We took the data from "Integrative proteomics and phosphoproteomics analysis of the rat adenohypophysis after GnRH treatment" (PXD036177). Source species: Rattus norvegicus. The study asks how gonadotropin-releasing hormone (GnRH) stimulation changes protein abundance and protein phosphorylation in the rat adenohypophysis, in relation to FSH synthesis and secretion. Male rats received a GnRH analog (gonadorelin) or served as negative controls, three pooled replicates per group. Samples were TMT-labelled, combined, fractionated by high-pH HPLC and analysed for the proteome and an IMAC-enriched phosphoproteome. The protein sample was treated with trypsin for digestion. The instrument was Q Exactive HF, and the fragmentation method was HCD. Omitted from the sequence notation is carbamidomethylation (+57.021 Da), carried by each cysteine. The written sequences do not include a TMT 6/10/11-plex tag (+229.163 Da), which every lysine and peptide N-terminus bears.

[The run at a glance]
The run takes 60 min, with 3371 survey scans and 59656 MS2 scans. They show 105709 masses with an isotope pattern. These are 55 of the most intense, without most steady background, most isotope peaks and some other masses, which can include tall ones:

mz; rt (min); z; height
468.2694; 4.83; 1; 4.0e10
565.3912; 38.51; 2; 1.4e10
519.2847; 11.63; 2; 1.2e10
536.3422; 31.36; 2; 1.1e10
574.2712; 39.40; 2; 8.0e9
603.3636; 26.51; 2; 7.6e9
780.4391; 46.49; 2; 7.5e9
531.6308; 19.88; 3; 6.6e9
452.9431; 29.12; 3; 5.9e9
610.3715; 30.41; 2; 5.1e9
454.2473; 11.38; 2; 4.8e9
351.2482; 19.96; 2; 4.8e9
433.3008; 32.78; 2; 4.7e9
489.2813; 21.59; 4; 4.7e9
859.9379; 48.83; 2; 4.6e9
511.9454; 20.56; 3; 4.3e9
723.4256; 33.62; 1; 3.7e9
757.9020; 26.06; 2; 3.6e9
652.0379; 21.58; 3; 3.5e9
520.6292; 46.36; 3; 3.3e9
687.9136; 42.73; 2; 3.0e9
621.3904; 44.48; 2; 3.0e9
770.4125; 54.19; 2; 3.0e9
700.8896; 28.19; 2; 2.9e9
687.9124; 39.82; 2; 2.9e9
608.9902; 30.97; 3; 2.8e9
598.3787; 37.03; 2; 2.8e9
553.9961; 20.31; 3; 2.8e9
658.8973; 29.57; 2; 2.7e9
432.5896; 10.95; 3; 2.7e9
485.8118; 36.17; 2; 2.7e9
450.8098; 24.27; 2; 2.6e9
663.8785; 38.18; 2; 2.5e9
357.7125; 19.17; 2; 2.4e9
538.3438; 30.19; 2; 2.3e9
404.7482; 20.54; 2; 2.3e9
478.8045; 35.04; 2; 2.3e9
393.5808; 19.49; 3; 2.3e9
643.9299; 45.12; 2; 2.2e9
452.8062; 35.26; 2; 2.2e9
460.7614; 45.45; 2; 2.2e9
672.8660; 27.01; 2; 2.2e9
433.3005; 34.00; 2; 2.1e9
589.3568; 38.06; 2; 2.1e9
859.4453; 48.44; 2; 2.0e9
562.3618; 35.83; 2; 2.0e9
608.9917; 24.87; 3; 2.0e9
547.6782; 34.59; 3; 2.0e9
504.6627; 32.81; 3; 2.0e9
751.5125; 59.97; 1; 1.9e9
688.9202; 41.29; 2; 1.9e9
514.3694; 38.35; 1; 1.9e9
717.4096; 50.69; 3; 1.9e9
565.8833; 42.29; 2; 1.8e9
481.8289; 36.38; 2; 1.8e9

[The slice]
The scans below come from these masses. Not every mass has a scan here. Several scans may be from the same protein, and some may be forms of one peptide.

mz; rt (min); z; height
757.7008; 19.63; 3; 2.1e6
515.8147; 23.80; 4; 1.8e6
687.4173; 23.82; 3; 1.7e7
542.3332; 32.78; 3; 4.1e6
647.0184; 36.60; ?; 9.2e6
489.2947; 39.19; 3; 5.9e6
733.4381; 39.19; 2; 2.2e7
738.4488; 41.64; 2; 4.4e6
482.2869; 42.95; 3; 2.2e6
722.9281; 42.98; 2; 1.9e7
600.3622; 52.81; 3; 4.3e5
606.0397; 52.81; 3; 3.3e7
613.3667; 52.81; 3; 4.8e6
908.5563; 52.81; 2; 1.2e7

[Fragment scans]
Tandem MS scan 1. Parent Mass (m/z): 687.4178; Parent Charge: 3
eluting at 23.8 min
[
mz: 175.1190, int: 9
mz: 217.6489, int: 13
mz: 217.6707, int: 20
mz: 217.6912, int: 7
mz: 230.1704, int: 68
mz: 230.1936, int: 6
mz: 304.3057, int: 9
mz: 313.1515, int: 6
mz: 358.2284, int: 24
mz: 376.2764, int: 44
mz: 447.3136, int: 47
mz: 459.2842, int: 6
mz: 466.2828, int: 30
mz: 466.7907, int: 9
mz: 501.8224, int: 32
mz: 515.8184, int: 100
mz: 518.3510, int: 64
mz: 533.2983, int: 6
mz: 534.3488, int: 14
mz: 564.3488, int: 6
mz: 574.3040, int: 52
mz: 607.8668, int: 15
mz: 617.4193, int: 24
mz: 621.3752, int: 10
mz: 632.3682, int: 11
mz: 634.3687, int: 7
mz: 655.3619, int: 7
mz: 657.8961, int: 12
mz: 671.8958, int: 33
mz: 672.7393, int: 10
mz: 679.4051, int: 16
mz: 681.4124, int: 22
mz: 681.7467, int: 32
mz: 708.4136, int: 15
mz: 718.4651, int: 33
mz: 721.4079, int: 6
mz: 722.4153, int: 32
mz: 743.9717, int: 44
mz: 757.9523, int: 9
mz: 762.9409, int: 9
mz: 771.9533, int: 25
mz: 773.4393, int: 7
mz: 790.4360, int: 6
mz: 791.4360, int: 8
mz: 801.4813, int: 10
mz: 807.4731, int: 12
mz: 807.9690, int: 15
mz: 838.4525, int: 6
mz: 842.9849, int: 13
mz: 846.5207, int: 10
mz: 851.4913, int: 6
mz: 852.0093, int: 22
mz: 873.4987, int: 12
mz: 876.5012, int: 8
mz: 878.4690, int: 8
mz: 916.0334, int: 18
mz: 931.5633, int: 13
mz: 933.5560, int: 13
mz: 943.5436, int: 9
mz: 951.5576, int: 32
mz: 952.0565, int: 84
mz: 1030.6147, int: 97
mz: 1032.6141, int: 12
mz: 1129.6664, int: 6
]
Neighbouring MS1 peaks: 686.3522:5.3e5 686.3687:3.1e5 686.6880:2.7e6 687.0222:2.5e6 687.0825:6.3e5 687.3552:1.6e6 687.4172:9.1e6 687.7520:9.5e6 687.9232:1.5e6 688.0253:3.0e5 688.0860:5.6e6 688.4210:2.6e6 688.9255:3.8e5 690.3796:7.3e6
Peak labels: y1 +K = 376.28 | y2 +A = 447.31 | y3 +A = 518.35 | y4 +V = 617.42 | y5 +T = 718.47 | y6 +Q = 846.52 | y7 +S = 933.56 | y9 +VP = 1129.67 | y10++ +K = 743.97 | y11++ +D = 801.48 | y12++ +T = 852.01 | b1 +Q = 358.23 | b2 +T = 459.28 | b3 +D = 574.30 | b4 +K = 931.56 | b4++ = 466.28 | b5++ +V = 515.82 | b6++ +P = 564.35 | b7++ +S = 607.87 | b8++ +Q = 671.90 | b9++ +T = 722.42 | b10++ +V = 771.95 | b11++ +A = 807.47 | b12++ +A = 842.98 | b10-H2O++ = 762.94 | precursor-H2O+++ = 681.41 | precursor-NH3+++ = 681.75 | precursor++ = 1030.61 | int. PSQ = 313.15 | cleaved tag = 230.17 | b11++ isotope = 807.97
Proposed sequence: QTDKVPSQTVAAK - 0.99
From: DNA topoisomerase 2 (Top2b, A0A8I5Y7L4)

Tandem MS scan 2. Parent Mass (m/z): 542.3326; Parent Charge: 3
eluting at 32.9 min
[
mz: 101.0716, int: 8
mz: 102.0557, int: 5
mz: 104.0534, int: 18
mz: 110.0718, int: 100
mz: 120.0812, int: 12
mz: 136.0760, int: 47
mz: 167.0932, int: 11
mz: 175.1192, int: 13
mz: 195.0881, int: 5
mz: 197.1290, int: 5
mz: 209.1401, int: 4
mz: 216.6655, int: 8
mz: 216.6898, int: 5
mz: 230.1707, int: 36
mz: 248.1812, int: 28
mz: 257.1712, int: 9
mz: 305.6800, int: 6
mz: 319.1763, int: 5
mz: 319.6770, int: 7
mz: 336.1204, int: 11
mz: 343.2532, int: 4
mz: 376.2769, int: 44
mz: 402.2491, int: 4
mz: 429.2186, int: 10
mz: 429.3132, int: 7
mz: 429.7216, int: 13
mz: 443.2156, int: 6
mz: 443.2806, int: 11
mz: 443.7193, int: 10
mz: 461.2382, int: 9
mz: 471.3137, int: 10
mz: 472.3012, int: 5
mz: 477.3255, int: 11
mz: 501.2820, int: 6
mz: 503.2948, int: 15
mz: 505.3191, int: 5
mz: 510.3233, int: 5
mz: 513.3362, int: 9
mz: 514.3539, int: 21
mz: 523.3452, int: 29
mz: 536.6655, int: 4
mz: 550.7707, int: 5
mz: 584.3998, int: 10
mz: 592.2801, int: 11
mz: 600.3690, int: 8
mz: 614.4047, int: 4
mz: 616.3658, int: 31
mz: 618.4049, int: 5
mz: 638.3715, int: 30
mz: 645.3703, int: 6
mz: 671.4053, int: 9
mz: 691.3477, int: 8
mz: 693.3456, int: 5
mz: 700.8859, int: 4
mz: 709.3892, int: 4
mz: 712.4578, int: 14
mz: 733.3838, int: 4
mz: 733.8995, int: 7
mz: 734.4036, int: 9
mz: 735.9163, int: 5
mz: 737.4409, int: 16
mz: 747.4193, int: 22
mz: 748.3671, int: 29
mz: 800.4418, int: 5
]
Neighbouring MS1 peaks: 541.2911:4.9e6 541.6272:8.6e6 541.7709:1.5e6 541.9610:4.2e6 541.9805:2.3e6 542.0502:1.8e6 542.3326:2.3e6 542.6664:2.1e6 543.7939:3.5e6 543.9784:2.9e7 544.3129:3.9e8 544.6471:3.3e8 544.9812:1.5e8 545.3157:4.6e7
Peak labels: y1 +K = 376.28 | y2 +H = 513.34 | y2++ = 257.17 | y3 +S = 600.37 | y4 +A = 671.41 | y5 +E = 800.44 | b1 +I = 343.25 | b9-H2O++ = 616.37 | precursor-NH3+++ = 536.67 | imm. E = 102.06 | imm. H = 110.07 | cleaved tag = 230.17
Proposed sequence: ILNVREASHK - 0.90
From: DNA topoisomerase 2 (Top2b, A0A8I5Y7L4)
Probable co-eluting peptide: ACMVGHVDFK (3+), giving b2 = 461.24 | y2 = 523.35 | b3 = 592.28 | y3 = 638.37 | b4 = 691.35 | y4 = 737.44 | b5 = 748.37

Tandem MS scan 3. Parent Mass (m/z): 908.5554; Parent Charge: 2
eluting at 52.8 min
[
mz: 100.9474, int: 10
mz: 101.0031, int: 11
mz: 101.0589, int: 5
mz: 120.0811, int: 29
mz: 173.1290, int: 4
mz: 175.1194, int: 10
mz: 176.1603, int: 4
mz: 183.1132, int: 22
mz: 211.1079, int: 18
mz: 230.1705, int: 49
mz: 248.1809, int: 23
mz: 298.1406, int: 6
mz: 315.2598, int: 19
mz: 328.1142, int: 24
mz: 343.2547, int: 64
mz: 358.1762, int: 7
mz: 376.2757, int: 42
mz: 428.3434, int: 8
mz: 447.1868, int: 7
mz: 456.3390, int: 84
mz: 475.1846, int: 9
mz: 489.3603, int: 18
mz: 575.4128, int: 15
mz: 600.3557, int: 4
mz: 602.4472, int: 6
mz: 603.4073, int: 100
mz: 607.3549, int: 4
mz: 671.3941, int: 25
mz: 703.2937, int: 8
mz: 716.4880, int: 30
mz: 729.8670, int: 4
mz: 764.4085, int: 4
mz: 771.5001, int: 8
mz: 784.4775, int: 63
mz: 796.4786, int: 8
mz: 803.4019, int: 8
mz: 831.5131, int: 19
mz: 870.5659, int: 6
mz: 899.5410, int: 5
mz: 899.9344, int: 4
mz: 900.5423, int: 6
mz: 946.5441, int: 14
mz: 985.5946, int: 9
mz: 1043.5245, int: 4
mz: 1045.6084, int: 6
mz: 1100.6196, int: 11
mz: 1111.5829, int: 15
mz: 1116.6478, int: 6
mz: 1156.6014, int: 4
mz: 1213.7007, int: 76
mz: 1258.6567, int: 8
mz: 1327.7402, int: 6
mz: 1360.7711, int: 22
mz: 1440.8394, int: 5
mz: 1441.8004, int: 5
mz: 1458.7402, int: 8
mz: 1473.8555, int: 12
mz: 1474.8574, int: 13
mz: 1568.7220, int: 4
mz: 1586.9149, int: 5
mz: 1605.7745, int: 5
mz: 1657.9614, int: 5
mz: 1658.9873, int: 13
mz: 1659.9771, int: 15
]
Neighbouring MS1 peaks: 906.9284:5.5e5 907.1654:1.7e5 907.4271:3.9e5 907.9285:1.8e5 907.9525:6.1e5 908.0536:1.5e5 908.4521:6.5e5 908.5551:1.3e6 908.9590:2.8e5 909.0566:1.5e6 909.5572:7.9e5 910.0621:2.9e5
Peak labels: y1 +K = 376.28 | y2 +L = 489.36 | y3 +L = 602.45 | y4 +N = 716.49 | y5 +D = 831.51 | y6 +D = 946.54 | y7 +V = 1045.61 | y8 +A = 1116.65 | y9 +P = 1213.70 | y9++ = 607.35 | y10 +F = 1360.77 | y11 +L = 1473.86 | b1 +L = 343.25 | b2 +L = 456.34 | b3 +F = 603.41 | b5 +PA = 771.50 | b6 +V = 870.57 | b7 +D = 985.59 | b8 +D = 1100.62 | b10 +NL = 1327.74 | b11 +L = 1440.84 | a1 = 315.26 | a2 = 428.34 | a3 = 575.41 | precursor-H2O++ = 899.54 | imm. F = 120.08 | cleaved tag = 230.17 | y11 isotope = 1474.86
Proposed sequence: LLFPAVDDNLLK - 0.99
From: DNA topoisomerase 2 (Top2b, A0A8I5Y7L4)

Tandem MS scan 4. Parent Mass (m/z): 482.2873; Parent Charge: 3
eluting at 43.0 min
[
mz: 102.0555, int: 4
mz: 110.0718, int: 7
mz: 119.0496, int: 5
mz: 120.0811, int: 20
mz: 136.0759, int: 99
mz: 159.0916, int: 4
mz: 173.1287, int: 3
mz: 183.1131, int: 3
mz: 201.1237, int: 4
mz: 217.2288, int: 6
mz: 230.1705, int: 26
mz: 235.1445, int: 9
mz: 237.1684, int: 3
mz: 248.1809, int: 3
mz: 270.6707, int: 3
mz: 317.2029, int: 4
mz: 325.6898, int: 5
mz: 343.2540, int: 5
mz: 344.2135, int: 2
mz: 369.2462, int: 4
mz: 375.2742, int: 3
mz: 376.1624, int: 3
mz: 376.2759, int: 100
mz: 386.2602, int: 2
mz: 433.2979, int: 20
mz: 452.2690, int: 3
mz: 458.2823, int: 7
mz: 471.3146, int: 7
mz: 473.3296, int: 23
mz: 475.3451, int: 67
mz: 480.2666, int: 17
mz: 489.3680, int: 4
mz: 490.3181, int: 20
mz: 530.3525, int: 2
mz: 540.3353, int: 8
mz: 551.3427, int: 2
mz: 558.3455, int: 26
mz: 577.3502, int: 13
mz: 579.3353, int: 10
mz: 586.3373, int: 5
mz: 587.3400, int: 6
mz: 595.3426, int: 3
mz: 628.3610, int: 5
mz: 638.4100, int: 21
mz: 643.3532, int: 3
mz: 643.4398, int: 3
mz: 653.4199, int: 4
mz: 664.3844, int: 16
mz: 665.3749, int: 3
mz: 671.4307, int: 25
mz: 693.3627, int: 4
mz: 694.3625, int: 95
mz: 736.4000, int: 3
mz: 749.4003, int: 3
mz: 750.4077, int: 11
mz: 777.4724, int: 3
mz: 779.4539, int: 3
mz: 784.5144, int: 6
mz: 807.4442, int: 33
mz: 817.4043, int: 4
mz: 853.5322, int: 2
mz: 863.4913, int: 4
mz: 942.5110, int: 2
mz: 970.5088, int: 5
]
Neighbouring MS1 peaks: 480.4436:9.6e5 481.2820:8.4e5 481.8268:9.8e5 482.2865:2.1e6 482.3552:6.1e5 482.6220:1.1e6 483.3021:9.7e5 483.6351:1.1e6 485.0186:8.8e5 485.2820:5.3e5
Peak labels: y1 +K = 376.28 | y2 +V = 475.35 | y3 +Y = 638.41 | b1 +S = 317.20 | b2 +Y = 480.27 | b3 +V = 579.34 | b4 +D = 694.36 | b5 +L = 807.44 | b6 +Y = 970.51 | a2 = 452.27 | a3 = 551.34 | a5 = 779.45 | a6 = 942.51 | imm. Y = 136.08 | cleaved tag = 230.17
Proposed sequence: SYVDLYVK - 0.99
From: DNA topoisomerase 2 (Top2b, A0A8I5Y7L4)

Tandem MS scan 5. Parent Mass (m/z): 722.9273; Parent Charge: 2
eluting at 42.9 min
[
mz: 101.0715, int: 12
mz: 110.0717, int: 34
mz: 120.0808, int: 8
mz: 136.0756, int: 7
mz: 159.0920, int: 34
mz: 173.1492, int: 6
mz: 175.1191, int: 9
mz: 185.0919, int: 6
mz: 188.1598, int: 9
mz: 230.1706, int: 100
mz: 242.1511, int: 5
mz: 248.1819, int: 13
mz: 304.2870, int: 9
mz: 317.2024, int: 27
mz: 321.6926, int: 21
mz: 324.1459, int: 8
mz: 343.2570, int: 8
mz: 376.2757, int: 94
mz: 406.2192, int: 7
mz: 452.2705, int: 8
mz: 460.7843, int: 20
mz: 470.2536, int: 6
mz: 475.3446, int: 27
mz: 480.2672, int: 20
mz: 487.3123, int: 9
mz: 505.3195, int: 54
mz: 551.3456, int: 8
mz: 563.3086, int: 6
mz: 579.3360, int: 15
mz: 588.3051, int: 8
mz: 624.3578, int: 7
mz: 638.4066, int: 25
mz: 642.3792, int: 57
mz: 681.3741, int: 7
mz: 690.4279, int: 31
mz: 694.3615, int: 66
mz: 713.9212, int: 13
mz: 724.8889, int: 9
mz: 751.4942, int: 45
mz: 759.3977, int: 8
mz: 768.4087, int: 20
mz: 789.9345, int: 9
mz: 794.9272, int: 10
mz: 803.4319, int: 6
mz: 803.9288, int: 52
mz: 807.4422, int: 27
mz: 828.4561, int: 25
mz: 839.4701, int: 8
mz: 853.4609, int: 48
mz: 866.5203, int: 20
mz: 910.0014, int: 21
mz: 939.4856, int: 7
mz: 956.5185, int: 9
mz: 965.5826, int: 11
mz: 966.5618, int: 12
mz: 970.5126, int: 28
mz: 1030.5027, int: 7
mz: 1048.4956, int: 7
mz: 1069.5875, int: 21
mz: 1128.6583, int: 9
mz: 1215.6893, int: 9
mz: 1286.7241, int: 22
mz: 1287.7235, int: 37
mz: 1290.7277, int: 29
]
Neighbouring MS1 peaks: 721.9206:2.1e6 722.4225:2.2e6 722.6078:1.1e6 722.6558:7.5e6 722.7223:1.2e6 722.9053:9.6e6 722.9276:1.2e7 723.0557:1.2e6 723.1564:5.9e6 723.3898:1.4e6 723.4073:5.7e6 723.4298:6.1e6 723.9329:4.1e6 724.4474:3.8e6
The same neutral mass as scan 4, in a different charge state and at about the same time. The peaks in common include scan 4's b2, b3, b4, b5, b6, y1, y2 and y3.
Peak labels: y1 +K = 376.28 | y2 +V = 475.34 | y3 +Y = 638.41 | y4 +L = 751.49 | y5 +D = 866.52 | y6 +V = 965.58 | y7 +Y = 1128.66 | b1 +S = 317.20 | b2 +Y = 480.27 | b3 +V = 579.34 | b4 +D = 694.36 | b5 +L = 807.44 | b6 +Y = 970.51 | b7 +V = 1069.59 | a2 = 452.27 | a3 = 551.35 | precursor-H2O++ = 713.92 | imm. Y = 136.08 | cleaved tag = 230.17
Proposed sequence: SYVDLYVK - 0.99
From: DNA topoisomerase 2 (Top2b, A0A8I5Y7L4)

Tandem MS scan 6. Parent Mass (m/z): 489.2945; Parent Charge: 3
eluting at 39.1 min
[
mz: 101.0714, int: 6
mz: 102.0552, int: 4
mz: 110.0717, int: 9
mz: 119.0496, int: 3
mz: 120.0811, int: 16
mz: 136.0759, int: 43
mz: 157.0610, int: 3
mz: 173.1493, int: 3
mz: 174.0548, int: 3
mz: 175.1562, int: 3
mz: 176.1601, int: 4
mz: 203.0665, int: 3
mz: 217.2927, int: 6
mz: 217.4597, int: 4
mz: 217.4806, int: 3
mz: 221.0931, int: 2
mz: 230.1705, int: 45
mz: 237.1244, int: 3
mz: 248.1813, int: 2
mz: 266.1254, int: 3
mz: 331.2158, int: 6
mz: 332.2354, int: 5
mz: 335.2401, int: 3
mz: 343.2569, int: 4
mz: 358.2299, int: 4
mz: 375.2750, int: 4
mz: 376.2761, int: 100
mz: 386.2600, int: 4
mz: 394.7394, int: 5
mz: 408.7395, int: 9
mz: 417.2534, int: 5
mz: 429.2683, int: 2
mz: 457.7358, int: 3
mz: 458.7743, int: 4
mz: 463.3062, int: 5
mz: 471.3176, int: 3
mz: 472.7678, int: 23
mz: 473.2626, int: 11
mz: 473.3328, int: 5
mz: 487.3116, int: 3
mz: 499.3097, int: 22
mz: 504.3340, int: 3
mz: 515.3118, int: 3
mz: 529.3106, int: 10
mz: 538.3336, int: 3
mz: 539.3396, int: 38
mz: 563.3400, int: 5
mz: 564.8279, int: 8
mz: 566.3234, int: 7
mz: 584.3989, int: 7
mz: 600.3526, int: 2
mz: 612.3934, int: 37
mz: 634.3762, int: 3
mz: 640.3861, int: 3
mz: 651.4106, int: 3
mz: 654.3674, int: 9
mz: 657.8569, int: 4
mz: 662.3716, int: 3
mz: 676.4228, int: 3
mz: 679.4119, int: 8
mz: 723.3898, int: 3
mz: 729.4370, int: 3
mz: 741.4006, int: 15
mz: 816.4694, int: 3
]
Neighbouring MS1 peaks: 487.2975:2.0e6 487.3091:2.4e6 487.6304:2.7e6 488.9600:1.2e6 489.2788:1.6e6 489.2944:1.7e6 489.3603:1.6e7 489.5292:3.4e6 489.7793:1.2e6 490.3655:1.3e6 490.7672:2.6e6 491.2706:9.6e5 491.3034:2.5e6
Peak labels: y1 +K = 376.28 | y2 +Y = 539.34 | y3 +D = 654.37 | y4 +S = 741.40 | b1 +T = 331.22 | b3 +PA = 499.31 | b4 +L = 612.39 | y4-H2O = 723.39 | a3 = 471.32 | a4 = 584.40 | int. SD = 203.07 | imm. Y = 136.08 | cleaved tag = 230.17
Proposed sequence: TPALISDYK - 0.99
From: DNA topoisomerase 2 (Top2b, A0A8I5Y7L4)
Probable co-eluting peptide: AQHLHQLAADTYK (4+), giving b2 = 429.27 | b3 = 566.32 | y3 = 640.39 | b4 = 679.41 | b5 = 816.47

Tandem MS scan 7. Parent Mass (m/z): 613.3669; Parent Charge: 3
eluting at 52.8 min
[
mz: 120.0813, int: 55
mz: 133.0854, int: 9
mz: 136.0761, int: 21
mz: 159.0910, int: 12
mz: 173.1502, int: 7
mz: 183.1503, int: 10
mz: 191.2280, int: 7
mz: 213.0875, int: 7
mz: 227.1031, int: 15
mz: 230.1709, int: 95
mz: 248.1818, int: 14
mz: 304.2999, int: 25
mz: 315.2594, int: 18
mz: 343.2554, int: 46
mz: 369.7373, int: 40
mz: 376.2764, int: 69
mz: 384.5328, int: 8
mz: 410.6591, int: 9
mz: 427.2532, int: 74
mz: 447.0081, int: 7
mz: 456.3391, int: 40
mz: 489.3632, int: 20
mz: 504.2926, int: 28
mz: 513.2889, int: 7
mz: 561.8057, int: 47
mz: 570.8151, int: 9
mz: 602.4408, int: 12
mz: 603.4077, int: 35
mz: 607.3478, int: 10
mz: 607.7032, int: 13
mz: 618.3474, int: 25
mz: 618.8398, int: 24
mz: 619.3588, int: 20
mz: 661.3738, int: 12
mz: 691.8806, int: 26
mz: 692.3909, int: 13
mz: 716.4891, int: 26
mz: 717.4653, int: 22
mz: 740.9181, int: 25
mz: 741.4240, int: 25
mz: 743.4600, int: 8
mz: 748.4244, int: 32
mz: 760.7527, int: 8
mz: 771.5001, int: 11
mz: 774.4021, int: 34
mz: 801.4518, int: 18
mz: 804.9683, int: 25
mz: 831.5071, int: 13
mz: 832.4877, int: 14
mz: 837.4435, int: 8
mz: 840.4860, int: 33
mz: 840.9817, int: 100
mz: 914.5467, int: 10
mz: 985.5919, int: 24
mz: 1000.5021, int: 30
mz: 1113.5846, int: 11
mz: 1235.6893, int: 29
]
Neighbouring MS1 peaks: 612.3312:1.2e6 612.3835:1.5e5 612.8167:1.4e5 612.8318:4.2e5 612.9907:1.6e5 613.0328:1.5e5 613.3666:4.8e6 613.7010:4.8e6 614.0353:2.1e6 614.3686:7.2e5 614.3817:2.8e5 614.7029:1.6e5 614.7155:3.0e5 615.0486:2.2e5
Relative to scan 3, the neutral mass is about 21.98 Da heavier. Shared peaks include scan 3's b2, b3, b5, b7, y1, y2, y3 and y4. Shifted by that mass, divided by the ion's charge: scan 3's y9 to 1235.69, y9++ to 618.35.
Peak labels: y1 +K = 376.28 | y2 +L = 489.36 | y3 +L = 602.44 | y4 +N = 716.49 | y5++ +D(+21.98) = 427.25 | y9 = 1235.69 | y9++ = 618.35 | y10++ +F = 691.88 | y11++ +L = 748.42 | b1 +L = 343.26 | b2 +L = 456.34 | b3 +F = 603.41 | b5 +PA = 771.50 | b7 +VD = 985.59 | a1 = 315.26 | imm. F = 120.08 | cleaved tag = 230.17
Proposed sequence: LLFPAVDDNLLK + a sodium ion in place of a proton (+21.982 Da) (site open) - 0.90
From: DNA topoisomerase 2 (Top2b, A0A8I5Y7L4)

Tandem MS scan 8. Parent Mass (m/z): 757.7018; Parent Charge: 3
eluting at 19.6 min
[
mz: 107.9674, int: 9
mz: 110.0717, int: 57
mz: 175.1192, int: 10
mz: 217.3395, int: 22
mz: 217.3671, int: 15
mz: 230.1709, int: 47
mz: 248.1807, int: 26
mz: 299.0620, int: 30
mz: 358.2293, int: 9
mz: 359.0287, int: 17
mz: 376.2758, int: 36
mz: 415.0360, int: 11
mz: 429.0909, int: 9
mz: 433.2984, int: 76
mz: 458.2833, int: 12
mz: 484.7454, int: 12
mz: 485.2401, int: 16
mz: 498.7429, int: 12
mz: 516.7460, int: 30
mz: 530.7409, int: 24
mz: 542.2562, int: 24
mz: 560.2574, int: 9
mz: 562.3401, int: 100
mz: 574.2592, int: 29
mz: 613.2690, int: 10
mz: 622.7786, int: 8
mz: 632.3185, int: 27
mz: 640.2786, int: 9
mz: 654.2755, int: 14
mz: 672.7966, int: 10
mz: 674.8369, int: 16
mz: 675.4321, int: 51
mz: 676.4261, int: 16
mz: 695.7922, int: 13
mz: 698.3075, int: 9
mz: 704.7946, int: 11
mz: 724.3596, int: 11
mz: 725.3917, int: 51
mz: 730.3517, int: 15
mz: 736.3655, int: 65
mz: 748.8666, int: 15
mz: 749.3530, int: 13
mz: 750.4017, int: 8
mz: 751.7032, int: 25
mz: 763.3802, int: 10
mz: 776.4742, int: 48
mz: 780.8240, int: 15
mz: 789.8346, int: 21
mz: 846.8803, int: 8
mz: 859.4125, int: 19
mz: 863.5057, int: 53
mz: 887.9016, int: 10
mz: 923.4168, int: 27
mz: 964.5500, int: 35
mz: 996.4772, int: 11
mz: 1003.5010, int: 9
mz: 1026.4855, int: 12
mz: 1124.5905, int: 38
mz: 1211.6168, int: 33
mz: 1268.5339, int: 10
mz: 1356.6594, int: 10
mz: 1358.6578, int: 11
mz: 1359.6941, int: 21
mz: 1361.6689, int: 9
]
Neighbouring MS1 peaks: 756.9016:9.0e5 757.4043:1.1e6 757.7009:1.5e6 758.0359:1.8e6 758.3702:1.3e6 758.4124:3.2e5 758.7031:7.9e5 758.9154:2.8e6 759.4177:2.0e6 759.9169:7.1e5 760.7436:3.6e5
Peak labels: y1 +K = 376.28 | y2 +G = 433.30 | y3 +E = 562.34 | y4 +I = 675.43 | y5 +T = 776.47 | y6 +S = 863.51 | y7 +T = 964.55 | y8 +C = 1124.59 | y9 +S = 1211.62 | y10++ +H = 674.84 | b2 +VE = 458.28 | b5 +GM(+15.99)T = 763.38 | b6 +C = 923.42 | b7++ +H = 530.74 | b8++ +S = 574.26 | b9++ +C = 654.28 | b10++ +T = 704.79 | b7-CH4SO = 996.48 | b10-H2O++ = 695.79 | b12-H2O++ = 789.83 | precursor-CH4SO+++ = 736.37 | precursor-H2O+++ = 751.70 | imm. H = 110.07 | cleaved tag = 230.17
Proposed sequence: VEGM(+15.99)TCHSCTSTIEGK - 0.99
From: Copper-transporting ATPase 1 (Atp7a, P70705)

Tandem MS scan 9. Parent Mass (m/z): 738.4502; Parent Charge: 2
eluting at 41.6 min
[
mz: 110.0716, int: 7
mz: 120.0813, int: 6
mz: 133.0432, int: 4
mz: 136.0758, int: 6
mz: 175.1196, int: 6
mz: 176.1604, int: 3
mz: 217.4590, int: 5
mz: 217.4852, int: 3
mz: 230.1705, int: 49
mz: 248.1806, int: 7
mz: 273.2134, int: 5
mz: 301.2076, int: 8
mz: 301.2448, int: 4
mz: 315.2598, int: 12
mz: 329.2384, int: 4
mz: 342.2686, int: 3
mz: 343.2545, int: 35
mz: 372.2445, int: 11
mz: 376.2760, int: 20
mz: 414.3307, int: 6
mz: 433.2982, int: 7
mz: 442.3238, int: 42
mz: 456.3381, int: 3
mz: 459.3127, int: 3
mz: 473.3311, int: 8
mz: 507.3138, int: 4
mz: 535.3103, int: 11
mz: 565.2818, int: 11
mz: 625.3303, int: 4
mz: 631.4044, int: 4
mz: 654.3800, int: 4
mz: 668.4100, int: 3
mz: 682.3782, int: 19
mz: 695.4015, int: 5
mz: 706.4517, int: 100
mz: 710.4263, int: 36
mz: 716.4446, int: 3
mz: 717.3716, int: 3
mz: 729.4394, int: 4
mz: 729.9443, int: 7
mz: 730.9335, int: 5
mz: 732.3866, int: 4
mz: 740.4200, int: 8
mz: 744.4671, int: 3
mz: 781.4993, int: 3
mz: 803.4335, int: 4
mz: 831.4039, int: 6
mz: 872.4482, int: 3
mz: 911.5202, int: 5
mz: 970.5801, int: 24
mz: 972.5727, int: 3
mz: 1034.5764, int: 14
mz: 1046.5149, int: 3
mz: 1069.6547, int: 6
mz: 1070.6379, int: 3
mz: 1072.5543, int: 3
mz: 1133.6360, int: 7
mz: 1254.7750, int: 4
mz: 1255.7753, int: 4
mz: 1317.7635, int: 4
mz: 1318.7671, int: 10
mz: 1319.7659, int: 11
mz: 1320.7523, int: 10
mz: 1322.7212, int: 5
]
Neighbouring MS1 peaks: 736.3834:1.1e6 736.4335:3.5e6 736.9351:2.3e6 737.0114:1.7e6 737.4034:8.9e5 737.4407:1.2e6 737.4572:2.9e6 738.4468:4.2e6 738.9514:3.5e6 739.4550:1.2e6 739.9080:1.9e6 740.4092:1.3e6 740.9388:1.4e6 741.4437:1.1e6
Peak labels: y1 +K = 376.28 | y4 +TAM(+15.99) = 695.40 | y7 +PEI = 1034.58 | y8 +V = 1133.64 | b1 +I = 343.25 | b2 +V = 442.32 | b4 +PE = 668.41 | b5 +I = 781.50 | y2-CH4SO = 459.31 | y7-CH4SO = 970.58 | a1 = 315.26 | a2 = 414.33 | precursor-CH4SO++ = 706.45 | precursor-H2O++ = 729.44 | precursor-NH3++ = 729.94 | cleaved tag = 230.17
Proposed sequence: IVPEITAM(+15.99)K - 0.98
From: DNA topoisomerase 2 (Top2b, A0A8I5Y7L4)

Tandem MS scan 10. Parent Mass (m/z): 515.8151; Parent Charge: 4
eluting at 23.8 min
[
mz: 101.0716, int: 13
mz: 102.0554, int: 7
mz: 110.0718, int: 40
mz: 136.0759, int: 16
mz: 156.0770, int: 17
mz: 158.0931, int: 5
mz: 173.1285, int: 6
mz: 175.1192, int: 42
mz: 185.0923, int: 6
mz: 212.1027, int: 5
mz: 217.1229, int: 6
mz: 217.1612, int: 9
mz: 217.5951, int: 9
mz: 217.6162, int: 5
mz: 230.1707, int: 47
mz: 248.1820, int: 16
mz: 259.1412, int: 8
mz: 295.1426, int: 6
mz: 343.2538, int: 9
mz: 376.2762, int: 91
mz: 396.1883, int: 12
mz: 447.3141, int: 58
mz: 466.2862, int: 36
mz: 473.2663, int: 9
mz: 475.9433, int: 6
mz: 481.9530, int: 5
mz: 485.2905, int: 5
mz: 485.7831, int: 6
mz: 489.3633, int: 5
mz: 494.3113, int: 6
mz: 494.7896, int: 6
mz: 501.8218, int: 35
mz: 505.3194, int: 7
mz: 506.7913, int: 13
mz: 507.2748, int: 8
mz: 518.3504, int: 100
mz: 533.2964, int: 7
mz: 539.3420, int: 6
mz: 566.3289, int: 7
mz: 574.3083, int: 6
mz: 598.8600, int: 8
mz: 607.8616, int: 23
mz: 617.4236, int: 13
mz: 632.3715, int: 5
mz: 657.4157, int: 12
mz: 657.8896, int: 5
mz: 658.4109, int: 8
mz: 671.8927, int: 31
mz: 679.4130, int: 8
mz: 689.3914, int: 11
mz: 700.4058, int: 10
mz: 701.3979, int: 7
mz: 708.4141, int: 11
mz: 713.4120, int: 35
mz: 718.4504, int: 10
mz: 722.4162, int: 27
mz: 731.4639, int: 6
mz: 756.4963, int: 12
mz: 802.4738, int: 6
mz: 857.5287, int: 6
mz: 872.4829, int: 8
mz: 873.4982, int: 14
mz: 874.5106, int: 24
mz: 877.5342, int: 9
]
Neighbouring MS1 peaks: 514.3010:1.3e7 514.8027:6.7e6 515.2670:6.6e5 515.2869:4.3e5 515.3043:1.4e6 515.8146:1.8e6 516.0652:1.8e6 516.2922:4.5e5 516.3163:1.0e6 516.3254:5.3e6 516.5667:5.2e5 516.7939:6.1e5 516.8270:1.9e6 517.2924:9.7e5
The same neutral mass as scan 1, at another charge and at about the same time. Recurring here: that scan's b4++, b7++, b8++, b9++, y1, y2, y3 and y4.
Peak labels: y1 +K = 376.28 | y2 +A = 447.31 | y3 +A = 518.35 | y4 +V = 617.42 | b3 +QTD = 574.31 | b4++ +K = 466.29 | b7++ +VPS = 607.86 | b8++ +Q = 671.89 | b9++ +T = 722.42 | b7-H2O++ = 598.86 | b9-H2O++ = 713.41 | int. PS = 185.09 | imm. Q = 101.07 | cleaved tag = 230.17
Proposed sequence: QTDKVPSQTVAAK - 0.99
From: DNA topoisomerase 2 (Top2b, A0A8I5Y7L4)

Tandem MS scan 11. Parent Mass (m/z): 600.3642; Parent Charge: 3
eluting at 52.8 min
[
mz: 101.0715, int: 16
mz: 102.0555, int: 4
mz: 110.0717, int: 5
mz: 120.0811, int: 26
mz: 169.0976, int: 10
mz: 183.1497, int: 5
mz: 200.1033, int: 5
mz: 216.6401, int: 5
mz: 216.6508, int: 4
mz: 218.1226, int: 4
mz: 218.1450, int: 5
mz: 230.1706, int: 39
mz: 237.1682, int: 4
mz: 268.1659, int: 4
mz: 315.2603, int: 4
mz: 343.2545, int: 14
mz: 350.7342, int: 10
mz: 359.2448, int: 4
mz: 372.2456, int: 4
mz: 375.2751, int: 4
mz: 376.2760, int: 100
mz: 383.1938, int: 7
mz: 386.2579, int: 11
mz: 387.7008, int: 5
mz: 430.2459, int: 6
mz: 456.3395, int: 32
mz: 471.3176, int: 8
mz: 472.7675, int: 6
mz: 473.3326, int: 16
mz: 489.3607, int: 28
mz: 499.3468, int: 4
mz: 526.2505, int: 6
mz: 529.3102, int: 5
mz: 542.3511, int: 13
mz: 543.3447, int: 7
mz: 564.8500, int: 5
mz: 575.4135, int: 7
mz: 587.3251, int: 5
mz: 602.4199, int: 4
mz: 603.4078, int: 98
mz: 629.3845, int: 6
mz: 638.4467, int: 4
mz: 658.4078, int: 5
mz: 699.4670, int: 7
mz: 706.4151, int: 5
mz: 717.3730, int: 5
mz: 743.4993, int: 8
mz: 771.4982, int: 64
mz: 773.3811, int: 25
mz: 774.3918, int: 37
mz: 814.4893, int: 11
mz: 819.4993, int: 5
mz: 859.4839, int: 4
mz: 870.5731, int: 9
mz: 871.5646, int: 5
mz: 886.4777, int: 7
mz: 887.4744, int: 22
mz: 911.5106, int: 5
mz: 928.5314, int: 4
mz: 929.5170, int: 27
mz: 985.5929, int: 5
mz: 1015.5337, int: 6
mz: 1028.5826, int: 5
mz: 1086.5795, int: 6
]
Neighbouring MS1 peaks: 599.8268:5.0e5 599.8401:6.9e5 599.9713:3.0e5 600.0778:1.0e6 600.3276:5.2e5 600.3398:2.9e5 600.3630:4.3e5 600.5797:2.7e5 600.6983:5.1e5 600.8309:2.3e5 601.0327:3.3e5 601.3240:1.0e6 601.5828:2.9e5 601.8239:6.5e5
Relative to scan 3, the neutral mass is about 17.03 Da lighter. Recurring here: that scan's b1, b2, b3, b5, b6, b7, y1 and y2. Moved by the same mass: that scan's y4 to 699.47, y5 to 814.49, y6 to 929.52, y7 to 1028.58.
Peak labels: y1 +K = 376.28 | y2 +L = 489.36 | y4 +N(-17.03)L = 699.47 | y5 +D = 814.49 | y6 +D = 929.52 | y7 +V = 1028.58 | b1 +L = 343.25 | b2 +L = 456.34 | b3 +F = 603.41 | b5 +PA = 771.50 | b6 +V = 870.57 | b7 +D = 985.59 | y6-H2O = 911.51 | a1 = 315.26 | a3 = 575.41 | a5 = 743.50 | int. PA = 169.10 | int. PAV = 268.17 | int. PAVD = 383.19 | imm. F = 120.08 | cleaved tag = 230.17
Proposed sequence: LLFPAVDDN(-17.03)LLK - 0.70; or anything else - 0.30
From: DNA topoisomerase 2 (Top2b, A0A8I5Y7L4), if the peptide is right

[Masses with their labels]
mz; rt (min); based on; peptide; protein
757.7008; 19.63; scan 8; VEGM(+15.99)TCHSCTSTIEGK; Atp7a
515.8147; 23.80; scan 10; QTDKVPSQTVAAK; Top2b
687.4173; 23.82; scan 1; QTDKVPSQTVAAK; Top2b
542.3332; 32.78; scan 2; ILNVREASHK; Top2b
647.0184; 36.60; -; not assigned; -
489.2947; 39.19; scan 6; TPALISDYK; Top2b
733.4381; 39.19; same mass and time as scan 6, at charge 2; TPALISDYK; Top2b
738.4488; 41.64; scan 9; IVPEITAM(+15.99)K; Top2b
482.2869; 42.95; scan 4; SYVDLYVK; Top2b
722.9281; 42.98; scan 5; SYVDLYVK; Top2b
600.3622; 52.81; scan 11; LLFPAVDDN(-17.03)LLK (uncertain); Top2b, if the peptide is right
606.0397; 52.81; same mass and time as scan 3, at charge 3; LLFPAVDDNLLK; Top2b
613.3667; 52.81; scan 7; LLFPAVDDNLLK and a sodium ion in place of a proton (+21.982 Da), position not fixed by the fragments; Top2b
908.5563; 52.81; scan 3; LLFPAVDDNLLK; Top2b

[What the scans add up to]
- Scans 1, 2, 3, 4, 5, 6, 7, 9 and 10: 6 peptides of DNA topoisomerase 2 (Top2b, A0A8I5Y7L4). These scans cover residues 278-285, 499-508, 825-836, 959-967, 1230-1238 and 1470-1482 of its 1614 residues. Scan 11 may belong here too.